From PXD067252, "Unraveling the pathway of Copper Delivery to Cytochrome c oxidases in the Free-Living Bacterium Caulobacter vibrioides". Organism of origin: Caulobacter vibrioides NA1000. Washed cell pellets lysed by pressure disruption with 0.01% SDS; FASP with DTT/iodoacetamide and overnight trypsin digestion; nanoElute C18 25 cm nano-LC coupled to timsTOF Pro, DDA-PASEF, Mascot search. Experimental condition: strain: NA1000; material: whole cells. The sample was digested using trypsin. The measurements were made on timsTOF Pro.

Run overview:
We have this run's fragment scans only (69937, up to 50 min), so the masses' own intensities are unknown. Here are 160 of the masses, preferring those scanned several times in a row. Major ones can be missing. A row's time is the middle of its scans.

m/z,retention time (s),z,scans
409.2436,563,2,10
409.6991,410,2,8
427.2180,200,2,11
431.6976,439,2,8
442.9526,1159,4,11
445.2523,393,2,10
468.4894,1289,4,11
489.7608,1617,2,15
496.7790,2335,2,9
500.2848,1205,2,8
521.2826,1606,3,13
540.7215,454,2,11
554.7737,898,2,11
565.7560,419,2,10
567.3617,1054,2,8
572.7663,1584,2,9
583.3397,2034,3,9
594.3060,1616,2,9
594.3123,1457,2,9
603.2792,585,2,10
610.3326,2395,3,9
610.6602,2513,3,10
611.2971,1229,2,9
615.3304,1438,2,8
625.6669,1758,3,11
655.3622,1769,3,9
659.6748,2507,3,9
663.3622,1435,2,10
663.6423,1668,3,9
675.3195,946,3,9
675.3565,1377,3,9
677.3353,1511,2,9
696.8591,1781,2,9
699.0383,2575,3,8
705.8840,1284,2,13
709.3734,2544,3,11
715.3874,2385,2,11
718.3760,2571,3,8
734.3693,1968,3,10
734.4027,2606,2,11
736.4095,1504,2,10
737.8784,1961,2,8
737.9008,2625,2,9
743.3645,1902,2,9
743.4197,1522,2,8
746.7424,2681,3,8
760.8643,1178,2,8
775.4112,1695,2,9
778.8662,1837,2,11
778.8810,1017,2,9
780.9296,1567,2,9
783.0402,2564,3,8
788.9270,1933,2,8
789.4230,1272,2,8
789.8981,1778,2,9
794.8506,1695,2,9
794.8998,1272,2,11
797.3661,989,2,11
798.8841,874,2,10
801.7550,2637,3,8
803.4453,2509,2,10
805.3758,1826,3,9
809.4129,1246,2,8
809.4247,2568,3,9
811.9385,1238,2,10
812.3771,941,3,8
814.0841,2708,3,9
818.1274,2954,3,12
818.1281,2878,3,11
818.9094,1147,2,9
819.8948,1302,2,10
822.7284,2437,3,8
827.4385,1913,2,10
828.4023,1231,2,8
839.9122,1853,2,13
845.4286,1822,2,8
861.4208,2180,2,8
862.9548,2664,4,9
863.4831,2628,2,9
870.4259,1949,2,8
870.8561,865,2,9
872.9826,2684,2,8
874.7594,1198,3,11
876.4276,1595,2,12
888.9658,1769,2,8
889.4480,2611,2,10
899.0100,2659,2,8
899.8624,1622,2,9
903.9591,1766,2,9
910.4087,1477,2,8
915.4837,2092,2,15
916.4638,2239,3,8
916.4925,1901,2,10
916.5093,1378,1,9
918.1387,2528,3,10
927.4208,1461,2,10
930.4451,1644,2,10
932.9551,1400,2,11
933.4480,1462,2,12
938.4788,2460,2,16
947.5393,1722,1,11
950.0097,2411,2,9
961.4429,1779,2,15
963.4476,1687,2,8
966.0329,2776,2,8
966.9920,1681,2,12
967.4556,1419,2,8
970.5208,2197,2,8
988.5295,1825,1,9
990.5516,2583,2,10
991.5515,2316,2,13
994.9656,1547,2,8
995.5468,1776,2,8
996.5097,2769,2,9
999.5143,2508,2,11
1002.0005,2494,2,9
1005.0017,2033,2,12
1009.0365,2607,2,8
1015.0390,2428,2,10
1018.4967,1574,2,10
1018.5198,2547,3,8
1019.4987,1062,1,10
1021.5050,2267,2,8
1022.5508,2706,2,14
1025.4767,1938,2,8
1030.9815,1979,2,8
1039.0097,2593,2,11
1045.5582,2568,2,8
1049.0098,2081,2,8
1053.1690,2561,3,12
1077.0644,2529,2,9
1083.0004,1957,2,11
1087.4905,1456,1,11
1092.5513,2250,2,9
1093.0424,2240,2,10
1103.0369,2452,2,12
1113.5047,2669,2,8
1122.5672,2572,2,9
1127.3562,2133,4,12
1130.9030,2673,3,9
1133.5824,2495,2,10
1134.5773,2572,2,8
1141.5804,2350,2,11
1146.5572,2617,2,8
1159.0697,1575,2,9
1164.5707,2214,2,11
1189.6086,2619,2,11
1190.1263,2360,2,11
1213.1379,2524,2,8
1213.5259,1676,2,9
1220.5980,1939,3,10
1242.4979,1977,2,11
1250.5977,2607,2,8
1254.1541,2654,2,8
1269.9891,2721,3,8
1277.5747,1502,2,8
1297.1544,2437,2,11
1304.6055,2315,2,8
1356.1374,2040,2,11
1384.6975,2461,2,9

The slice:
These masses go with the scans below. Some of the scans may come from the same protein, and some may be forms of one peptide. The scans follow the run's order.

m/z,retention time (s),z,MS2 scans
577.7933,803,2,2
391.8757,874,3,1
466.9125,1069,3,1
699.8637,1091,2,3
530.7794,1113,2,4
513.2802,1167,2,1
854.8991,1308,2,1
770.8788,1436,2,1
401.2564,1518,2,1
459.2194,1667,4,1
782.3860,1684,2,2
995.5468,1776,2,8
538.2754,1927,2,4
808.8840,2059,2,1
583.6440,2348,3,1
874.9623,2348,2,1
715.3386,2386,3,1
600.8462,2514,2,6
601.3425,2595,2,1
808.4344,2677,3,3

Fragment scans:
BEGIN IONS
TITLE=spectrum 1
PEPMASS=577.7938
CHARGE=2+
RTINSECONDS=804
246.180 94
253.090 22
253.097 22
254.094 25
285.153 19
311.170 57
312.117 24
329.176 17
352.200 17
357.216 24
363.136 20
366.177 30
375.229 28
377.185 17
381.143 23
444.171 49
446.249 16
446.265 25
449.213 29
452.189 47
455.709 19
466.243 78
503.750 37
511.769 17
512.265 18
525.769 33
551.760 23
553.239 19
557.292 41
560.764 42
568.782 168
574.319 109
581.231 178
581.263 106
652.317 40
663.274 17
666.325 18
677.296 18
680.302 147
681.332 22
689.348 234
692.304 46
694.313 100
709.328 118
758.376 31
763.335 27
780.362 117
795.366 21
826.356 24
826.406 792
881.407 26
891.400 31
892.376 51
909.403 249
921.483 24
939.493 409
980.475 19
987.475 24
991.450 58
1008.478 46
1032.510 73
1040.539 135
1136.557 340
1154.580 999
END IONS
Assignments:
246.180: y2
375.229: y3
446.265: y4
574.319: y5
689.348: y6
826.406: y7
939.493: y8
1040.539: y9
329.176: b3
466.243: b4
581.263: b5
709.328: b6
780.362: b7
909.403: b8
1008.478: b9
357.216: y3-H2O
557.292: y5-NH3
921.483: y8-H2O
511.769: y9-H2O++
512.265: y9-NH3++
311.170: b3-H2O
449.213: b4-NH3
692.304: b6-NH3
763.335: b7-NH3
891.400: b8-H2O
892.376: b8-NH3
991.450: b9-NH3
681.332: a6
881.407: a8
980.475: a9
568.782: parent-H2O++
1154.580: parent
352.200: int. TIH
366.177: int. IHD
444.171: int. DQAE
452.189: int. HDQA
Match: NTIHDQAEVK
Posterior probability: 0.99

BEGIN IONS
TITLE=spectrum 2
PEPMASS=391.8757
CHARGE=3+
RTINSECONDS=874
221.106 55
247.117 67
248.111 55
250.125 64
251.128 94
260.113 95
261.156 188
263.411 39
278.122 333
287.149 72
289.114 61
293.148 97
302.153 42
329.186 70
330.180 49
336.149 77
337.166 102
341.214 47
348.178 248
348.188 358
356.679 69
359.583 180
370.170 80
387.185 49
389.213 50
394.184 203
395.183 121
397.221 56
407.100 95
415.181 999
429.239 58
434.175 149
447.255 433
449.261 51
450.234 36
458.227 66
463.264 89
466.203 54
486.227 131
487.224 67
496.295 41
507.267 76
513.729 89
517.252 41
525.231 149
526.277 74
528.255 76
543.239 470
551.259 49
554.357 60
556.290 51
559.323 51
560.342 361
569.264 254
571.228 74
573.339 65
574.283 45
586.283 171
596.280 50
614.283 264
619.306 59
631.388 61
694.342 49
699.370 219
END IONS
Assignments: none made
Match: no peptide assigned

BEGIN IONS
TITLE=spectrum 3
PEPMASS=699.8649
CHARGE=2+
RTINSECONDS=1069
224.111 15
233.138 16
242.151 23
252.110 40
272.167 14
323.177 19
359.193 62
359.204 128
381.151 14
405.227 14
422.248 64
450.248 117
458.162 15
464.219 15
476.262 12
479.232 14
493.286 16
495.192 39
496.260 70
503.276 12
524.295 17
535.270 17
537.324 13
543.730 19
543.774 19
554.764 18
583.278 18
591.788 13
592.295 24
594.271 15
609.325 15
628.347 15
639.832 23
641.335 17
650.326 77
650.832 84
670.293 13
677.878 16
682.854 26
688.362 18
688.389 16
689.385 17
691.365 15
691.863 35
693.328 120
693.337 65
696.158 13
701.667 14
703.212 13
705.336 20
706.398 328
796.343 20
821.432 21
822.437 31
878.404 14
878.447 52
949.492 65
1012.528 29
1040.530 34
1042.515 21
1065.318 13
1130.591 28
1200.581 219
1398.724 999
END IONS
Assignments:
359.204: y3
496.260: y4
706.398: y6
821.432: y7
878.447: y8
949.492: y9
543.774: y10++
1200.581: y12
650.326: y13++
450.248: b5
693.328: b8
1040.530: b11
479.232: y4-NH3
688.389: y6-H2O
689.385: y6-NH3
535.270: y10-NH3++
591.788: y12-H2O++
592.295: y12-NH3++
641.335: y13-H2O++
503.276: b6-H2O
422.248: a5
1012.528: a11
691.365: parent-NH3++
1398.724: parent
252.110: int. GGH
381.151: int. HAGD
650.832: y13++ isotope
Match: VVGGHAGDPLHPSR
Posterior probability: 0.99

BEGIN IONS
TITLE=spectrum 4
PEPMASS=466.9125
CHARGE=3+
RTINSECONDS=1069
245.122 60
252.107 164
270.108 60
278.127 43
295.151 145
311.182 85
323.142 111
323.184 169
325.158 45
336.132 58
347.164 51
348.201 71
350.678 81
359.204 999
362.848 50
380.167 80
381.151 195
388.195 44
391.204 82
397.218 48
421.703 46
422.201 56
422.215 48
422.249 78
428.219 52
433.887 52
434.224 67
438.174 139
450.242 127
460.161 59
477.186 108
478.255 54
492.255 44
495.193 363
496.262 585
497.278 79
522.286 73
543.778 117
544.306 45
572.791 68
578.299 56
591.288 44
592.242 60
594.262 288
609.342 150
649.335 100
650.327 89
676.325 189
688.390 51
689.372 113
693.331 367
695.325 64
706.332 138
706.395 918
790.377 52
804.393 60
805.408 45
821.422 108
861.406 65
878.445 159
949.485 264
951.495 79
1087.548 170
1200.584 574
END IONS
The same neutral mass as scan 3, at another charge and at about the same time. Shared peaks include scan 3's y4, y6, y7, y8, y9, y10++, y12 and y13++.
Assignments:
359.204: y3
496.262: y4
609.342: y5
706.395: y6
821.422: y7
878.445: y8
949.485: y9
543.778: y10++
1200.584: y12
650.327: y13++
433.887: y13+++
450.242: b5
578.299: b7
693.331: b8
347.164: b8++
790.377: b9
245.122: y2-NH3
478.255: y4-H2O
688.390: y6-H2O
689.372: y6-NH3
804.393: y7-NH3
861.406: y8-NH3
422.249: a5
252.107: int. GGH
270.108: int. GDP
323.142: int. GGHA
348.201: int. PLH
381.151: int. HAGD
434.224: y13+++ isotope
Match: VVGGHAGDPLHPSR
Posterior probability: 0.99

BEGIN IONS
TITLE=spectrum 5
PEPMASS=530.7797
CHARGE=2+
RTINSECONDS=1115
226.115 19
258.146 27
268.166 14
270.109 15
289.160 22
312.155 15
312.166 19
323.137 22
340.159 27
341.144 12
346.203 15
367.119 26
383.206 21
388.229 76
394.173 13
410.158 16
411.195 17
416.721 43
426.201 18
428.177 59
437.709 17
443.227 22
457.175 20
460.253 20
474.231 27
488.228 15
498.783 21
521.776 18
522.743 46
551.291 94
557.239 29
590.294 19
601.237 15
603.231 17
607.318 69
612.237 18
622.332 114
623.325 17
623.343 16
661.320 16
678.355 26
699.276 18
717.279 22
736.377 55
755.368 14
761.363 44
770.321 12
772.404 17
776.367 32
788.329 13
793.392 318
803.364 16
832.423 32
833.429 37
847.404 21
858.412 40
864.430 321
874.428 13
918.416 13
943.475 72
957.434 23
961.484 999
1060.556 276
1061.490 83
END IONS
Assignments: none made
Match: not identified

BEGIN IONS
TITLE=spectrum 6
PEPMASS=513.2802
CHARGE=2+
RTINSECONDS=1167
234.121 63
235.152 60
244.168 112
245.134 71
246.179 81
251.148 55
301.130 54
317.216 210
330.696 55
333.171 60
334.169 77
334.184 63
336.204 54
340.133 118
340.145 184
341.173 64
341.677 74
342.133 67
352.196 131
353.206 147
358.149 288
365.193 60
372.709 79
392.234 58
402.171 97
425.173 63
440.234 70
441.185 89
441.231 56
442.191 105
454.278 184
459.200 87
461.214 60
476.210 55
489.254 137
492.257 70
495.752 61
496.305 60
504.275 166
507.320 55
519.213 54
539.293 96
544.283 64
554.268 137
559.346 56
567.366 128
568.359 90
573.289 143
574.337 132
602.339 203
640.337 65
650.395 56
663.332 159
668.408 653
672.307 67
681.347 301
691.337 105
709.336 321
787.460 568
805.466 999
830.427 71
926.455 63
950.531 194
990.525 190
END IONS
Assignments:
317.216: y3
454.278: y4
567.366: y5
668.408: y6
805.466: y7
358.149: b3
459.200: b4
709.336: b6
440.234: b8++
650.395: y6-H2O
787.460: y7-H2O
950.531: y8-H2O
340.145: b3-H2O
441.185: b4-H2O
554.268: b5-H2O
691.337: b6-H2O
681.347: a6
504.275: parent-H2O++
251.148: int. IH
301.130: int. YH
352.196: int. HTI
489.254: int. HTIH
Match: GYHTIHLGK
Posterior probability: 0.99

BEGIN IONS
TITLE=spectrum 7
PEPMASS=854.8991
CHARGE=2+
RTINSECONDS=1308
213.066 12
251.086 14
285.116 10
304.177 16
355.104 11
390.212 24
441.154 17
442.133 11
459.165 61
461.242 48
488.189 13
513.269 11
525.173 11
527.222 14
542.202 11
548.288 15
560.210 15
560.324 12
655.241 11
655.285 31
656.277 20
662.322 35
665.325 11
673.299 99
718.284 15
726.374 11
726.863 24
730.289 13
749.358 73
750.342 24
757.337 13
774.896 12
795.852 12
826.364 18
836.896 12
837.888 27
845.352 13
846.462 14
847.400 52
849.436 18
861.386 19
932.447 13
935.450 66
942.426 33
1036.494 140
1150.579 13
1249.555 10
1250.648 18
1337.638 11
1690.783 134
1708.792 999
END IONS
Assignments:
390.212: y3
461.242: y4
548.288: y5
662.322: y6
749.358: y7
935.450: y9
1036.494: y10
1250.648: y12
774.896: y15++
459.165: b4
560.210: b5
673.299: b6
861.386: b8
355.104: b3-NH3
441.154: b4-H2O
442.133: b4-NH3
542.202: b5-H2O
655.285: b6-H2O
656.277: b6-NH3
942.426: b9-H2O
1708.792: parent
513.269: int. PNSTI
Match: C(+57.02)PNSTITSVSNSASQR
Posterior probability: 0.99

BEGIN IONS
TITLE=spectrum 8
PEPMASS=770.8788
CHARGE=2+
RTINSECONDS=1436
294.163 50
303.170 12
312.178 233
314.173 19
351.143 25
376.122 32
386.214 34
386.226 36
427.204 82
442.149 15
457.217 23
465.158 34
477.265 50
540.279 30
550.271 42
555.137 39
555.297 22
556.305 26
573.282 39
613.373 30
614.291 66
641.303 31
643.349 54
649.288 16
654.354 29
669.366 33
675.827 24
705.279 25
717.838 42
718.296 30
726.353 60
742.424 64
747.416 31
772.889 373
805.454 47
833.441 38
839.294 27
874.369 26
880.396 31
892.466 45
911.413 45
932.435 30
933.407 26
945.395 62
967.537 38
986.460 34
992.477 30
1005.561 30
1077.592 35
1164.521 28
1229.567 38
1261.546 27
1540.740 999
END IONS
Assignments:
312.178: y2
427.204: y3
555.297: y4
805.454: y6
892.466: y7
1005.561: y8
465.158: b4
649.288: b6
986.460: b9
1229.567: b11
726.353: y12-H2O++
718.296: b7-H2O
1540.740: parent
Match: ADYDALSHIKDHR
Posterior probability: 0.99

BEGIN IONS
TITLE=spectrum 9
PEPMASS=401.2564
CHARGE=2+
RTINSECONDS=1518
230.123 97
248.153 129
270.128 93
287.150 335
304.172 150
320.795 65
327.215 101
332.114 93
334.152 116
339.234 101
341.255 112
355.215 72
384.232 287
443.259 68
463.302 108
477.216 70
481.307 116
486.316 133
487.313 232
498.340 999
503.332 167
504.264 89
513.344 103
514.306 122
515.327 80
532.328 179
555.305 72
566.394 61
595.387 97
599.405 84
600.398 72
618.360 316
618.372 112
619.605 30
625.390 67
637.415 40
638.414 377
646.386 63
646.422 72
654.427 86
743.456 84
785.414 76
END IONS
Assignments: none made
Match: unassigned

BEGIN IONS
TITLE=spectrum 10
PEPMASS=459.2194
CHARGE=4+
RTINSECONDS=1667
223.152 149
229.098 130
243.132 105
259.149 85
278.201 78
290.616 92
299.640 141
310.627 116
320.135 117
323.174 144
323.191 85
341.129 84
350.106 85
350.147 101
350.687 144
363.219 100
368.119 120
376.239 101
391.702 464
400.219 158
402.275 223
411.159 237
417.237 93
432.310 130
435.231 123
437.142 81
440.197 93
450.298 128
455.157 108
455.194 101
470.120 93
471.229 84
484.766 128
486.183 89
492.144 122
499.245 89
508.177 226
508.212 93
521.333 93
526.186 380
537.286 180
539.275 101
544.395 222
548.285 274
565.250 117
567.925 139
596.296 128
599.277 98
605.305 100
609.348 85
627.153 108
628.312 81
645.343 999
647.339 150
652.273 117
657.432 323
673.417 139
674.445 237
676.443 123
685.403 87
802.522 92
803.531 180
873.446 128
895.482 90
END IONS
Assignments:
548.285: y4
645.343: y5
323.174: y5++
391.702: y6++
895.482: y7
605.305: y11++
411.159: b4
526.186: b5
400.219: y3-NH3
628.312: y5-NH3
539.275: y9-H2O++
596.296: y11-H2O++
508.177: b5-H2O
368.119: int. HDD
471.229: int. PMLE
Match: ASHDDVGGEALHPMLER
Posterior probability: 0.90

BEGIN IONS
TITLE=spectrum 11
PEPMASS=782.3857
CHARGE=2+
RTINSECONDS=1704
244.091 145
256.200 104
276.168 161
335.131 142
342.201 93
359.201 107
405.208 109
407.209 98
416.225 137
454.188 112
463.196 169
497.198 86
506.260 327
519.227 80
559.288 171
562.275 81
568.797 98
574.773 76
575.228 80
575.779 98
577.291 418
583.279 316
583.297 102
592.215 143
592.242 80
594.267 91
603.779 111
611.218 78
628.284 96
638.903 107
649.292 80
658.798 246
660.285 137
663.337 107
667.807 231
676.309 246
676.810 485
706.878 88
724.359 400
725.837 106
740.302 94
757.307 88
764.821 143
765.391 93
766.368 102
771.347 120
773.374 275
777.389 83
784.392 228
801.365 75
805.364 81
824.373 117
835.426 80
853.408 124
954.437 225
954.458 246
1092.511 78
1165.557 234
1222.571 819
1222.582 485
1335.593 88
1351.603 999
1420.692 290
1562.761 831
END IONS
Assignments:
276.168: y2
405.208: y3
506.260: y4
577.291: y5
724.359: y6
853.408: y7
954.458: y8
1165.557: y10
583.279: y10++
1222.571: y11
1351.603: y12
676.309: y12++
725.837: y13++
342.201: b3
559.288: y5-H2O
574.773: y10-NH3++
667.807: y12-NH3++
773.374: parent-H2O++
Match: IVEGPNTEFATETR
Posterior probability: 0.99

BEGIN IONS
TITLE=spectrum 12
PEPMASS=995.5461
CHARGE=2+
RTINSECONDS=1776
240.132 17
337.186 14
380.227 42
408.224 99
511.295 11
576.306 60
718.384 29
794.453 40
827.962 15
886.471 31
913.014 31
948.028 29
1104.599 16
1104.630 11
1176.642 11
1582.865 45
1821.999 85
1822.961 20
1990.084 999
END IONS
Assignments: none made
Match: unidentified

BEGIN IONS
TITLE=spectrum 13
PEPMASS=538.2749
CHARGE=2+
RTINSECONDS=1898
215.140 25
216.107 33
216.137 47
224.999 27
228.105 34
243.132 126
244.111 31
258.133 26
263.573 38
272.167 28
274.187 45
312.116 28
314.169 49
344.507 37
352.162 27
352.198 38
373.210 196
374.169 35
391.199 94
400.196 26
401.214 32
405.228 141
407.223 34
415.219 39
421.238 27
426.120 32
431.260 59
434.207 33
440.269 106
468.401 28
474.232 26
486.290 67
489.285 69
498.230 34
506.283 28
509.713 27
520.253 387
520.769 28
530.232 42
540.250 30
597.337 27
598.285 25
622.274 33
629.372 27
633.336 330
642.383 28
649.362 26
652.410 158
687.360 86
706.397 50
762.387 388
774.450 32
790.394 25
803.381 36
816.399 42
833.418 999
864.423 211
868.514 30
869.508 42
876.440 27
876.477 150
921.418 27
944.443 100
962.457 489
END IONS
Assignments:
274.187: y2
405.228: y3
520.253: y4
633.336: y5
762.387: y6
833.418: y7
962.457: y8
243.132: b2
314.169: b3
944.443: y8-H2O
215.140: a2
Match: IEAEIDMVR
Posterior probability: 0.99

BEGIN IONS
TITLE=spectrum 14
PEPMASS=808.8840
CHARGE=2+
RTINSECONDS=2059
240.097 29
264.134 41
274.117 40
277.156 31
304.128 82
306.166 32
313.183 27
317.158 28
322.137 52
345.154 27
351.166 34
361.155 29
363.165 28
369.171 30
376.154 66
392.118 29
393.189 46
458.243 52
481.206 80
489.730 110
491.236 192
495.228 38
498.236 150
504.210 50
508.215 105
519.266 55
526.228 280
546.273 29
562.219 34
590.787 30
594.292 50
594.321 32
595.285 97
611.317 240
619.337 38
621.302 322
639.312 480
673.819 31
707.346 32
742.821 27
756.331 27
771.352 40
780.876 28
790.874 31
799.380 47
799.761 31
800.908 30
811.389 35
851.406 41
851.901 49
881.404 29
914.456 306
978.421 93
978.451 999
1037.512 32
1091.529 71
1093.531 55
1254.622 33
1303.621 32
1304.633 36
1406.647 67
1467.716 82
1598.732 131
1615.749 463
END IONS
Assignments:
619.337: y5
881.404: y7
978.451: y8
489.730: y8++
1091.529: y9
546.273: y9++
363.165: b4
526.228: b5
639.312: b6
914.456: y8-CH4SO
274.117: b3-H2O
345.154: b4-H2O
508.215: b5-H2O
621.302: b6-H2O
264.134: a3
498.236: a5
611.317: a6
277.156: int. YI
304.128: int. SAY-H2O
322.137: int. SAY
Match: FGSAYIPM(+15.99)DETLTR
Posterior probability: 0.90

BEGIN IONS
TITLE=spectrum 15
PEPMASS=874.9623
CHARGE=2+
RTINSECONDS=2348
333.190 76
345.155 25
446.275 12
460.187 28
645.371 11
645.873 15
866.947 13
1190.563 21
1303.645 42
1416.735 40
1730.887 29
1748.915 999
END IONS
Assignments:
333.190: y2
446.275: y3
645.371: y10++
345.155: b3
460.187: b4
1190.563: b10
1303.645: b11
1416.735: b12
1748.915: parent
645.873: y10++ isotope
Match: C(+57.02)AIDLSNRPYLIWK
Posterior probability: 0.90

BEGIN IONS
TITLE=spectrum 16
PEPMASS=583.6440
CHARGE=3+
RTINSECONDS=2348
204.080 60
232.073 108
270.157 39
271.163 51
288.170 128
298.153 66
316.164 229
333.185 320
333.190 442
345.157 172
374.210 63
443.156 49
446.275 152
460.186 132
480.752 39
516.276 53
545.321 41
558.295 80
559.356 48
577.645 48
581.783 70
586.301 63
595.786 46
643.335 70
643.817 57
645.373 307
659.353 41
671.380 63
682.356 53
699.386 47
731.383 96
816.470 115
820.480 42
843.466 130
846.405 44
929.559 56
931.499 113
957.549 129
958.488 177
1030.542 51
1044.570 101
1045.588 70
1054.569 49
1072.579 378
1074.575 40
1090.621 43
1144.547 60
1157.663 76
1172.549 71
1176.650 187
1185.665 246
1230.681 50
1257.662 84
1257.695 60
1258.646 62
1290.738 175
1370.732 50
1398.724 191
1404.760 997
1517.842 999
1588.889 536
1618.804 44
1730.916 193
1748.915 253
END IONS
Same neutral mass as scan 15, in a different charge state and at about the same time. Shared peaks include scan 15's b3, b4, y2, y3 and y10++.
Assignments:
333.190: y2
446.275: y3
559.356: y4
545.321: y8++
1176.650: y9
645.373: y10++
1404.760: y11
1517.842: y12
1588.889: y13
232.073: b2
345.157: b3
460.186: b4
595.786: b10++
316.164: y2-NH3
1072.579: y8-NH3
1172.549: b10-H2O
643.817: b11-NH3++
1398.724: b12-H2O
204.080: a2
577.645: parent-H2O+++
1748.915: parent
374.210: int. PYL
Match: C(+57.02)AIDLSNRPYLIWK
Posterior probability: 0.99

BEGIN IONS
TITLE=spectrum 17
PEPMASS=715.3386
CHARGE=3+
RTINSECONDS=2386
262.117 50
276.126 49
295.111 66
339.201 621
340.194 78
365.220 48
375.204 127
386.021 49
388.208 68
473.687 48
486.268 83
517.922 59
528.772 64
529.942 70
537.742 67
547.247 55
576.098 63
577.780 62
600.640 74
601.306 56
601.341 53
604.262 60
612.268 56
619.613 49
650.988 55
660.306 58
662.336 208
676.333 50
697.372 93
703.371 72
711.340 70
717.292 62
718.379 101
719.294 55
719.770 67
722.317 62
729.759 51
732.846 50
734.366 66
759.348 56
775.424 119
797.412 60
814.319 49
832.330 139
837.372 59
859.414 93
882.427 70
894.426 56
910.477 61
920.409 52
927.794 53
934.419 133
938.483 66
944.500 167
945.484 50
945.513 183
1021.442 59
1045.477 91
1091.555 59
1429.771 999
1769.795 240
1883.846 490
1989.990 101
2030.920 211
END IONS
Assignments:
662.336: y6
775.424: y7
388.208: y7++
938.483: y8
577.780: y10++
1769.795: y15
1883.846: y16
2030.920: y17
375.204: b3
859.414: b7
537.742: b9-NH3++
732.846: b12-H2O++
Match: LFNPSHYMTDYLTDEAVK
Posterior probability: 0.90

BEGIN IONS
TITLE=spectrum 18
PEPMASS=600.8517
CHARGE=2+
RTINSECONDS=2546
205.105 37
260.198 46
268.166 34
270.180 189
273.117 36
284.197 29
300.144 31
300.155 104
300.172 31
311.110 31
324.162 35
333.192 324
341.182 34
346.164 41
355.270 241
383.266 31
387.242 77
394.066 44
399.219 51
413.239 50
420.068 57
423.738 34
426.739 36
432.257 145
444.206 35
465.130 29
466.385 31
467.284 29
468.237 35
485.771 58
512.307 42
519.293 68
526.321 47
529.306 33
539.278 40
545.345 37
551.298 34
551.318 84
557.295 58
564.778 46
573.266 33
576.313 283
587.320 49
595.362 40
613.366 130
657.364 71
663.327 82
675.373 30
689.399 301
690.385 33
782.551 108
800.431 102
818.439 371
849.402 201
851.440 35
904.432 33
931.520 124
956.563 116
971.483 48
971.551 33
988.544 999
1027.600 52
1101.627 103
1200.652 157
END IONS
Assignments: none made
Match: none found

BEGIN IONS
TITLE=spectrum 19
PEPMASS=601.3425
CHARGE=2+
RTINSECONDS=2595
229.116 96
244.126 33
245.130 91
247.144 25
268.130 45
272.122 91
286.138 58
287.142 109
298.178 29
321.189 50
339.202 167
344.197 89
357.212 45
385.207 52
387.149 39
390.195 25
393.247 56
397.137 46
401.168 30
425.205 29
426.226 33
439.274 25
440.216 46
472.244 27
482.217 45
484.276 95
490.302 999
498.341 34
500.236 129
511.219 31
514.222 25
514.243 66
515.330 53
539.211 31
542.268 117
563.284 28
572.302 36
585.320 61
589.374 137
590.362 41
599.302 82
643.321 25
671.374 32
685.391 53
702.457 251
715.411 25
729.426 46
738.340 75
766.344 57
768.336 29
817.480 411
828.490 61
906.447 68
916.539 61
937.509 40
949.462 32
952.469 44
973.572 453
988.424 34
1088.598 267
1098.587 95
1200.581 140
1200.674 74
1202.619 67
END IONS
Assignments:
393.247: y3
490.302: y4
589.374: y5
702.457: y6
817.480: y7
916.539: y8
973.572: y9
1088.598: y10
229.116: b2
286.138: b3
385.207: b4
500.236: b5
268.130: b3-H2O
482.217: b5-H2O
357.212: a4
245.130: int. PF
247.144: int. FV
272.122: int. DGV
344.197: int. VPF
387.149: int. DGVD
Match: LDGVDLVPFVK
Posterior probability: 0.99

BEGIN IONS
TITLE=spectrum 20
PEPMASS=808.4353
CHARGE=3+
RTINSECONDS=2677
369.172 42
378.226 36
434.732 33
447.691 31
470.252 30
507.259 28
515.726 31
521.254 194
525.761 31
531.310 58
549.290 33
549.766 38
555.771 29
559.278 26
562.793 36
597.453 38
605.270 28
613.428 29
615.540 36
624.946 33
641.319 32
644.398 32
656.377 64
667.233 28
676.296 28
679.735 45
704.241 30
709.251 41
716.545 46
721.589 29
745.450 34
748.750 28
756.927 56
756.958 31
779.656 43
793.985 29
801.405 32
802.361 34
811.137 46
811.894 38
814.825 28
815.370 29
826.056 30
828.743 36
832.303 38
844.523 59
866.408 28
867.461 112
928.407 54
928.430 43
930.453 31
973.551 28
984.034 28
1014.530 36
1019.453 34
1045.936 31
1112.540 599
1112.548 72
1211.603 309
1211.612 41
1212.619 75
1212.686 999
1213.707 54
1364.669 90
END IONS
Assignments:
531.310: y5
644.398: y6
745.450: y7
844.523: y8
973.551: y9
1212.686: y12
656.377: y13++
928.430: b8
521.254: b9++
1112.540: b10
1211.612: b11
Match: NMPKDENVLAVPAAEVTIAEALK
Posterior probability: 0.90

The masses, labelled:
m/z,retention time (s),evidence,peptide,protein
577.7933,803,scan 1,NTIHDQAEVK,Uncharacterized protein (A0A0H3C3P6)
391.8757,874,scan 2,unassigned,-
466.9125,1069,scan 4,VVGGHAGDPLHPSR,Arylsulfatase family protein (A0A0H3C7G1)
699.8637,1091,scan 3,VVGGHAGDPLHPSR,Arylsulfatase family protein (A0A0H3C7G1)
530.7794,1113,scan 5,unassigned,-
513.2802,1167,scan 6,GYHTIHLGK,Arylsulfatase family protein (A0A0H3C7G1)
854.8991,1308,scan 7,C(+57.02)PNSTITSVSNSASQR,Cyclopropane fatty acid synthase-like protein (A0A0H3CCT6)
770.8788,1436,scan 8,ADYDALSHIKDHR,Arylsulfatase family protein (A0A0H3C7G1)
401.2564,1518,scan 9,unassigned,-
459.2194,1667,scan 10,ASHDDVGGEALHPMLER,MarR-family transcriptional regulator (A0A0H3CE90)
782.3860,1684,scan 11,IVEGPNTEFATETR,nuoI
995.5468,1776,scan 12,unassigned,-
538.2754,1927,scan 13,IEAEIDMVR,Uncharacterized protein (A0A0H3C3P6)
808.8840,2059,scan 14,FGSAYIPM(+15.99)DETLTR,hisB
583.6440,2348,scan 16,C(+57.02)AIDLSNRPYLIWK,hisB
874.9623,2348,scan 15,C(+57.02)AIDLSNRPYLIWK,hisB
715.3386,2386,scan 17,LFNPSHYMTDYLTDEAVK,Arylsulfatase family protein (A0A0H3C7G1)
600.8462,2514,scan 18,unassigned,-
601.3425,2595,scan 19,LDGVDLVPFVK,Arylsulfatase family protein (A0A0H3C7G1)
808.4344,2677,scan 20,NMPKDENVLAVPAAEVTIAEALK,Arylsulfatase family protein (A0A0H3C7G1)

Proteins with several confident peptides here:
- Scans 1 and 13: 2 peptides of Uncharacterized protein (CCNA_00425, A0A0H3C3P6). These scans cover residues 45-54 and 135-143 of its 153 residues.
- Scans 3, 4, 6, 8, 17, 19 and 20: 6 peptides of Arylsulfatase family protein (CCNA_01230, A0A0H3C7G1). These scans cover residues 145-158, 166-188, 191-199, 265-282, 310-322 and 433-443 of its 551 residues.
- Scans 14, 15 and 16: 2 peptides of Imidazoleglycerol-phosphate dehydratase (hisB, B8GW12). These scans cover residues 92-119 of its 196 residues.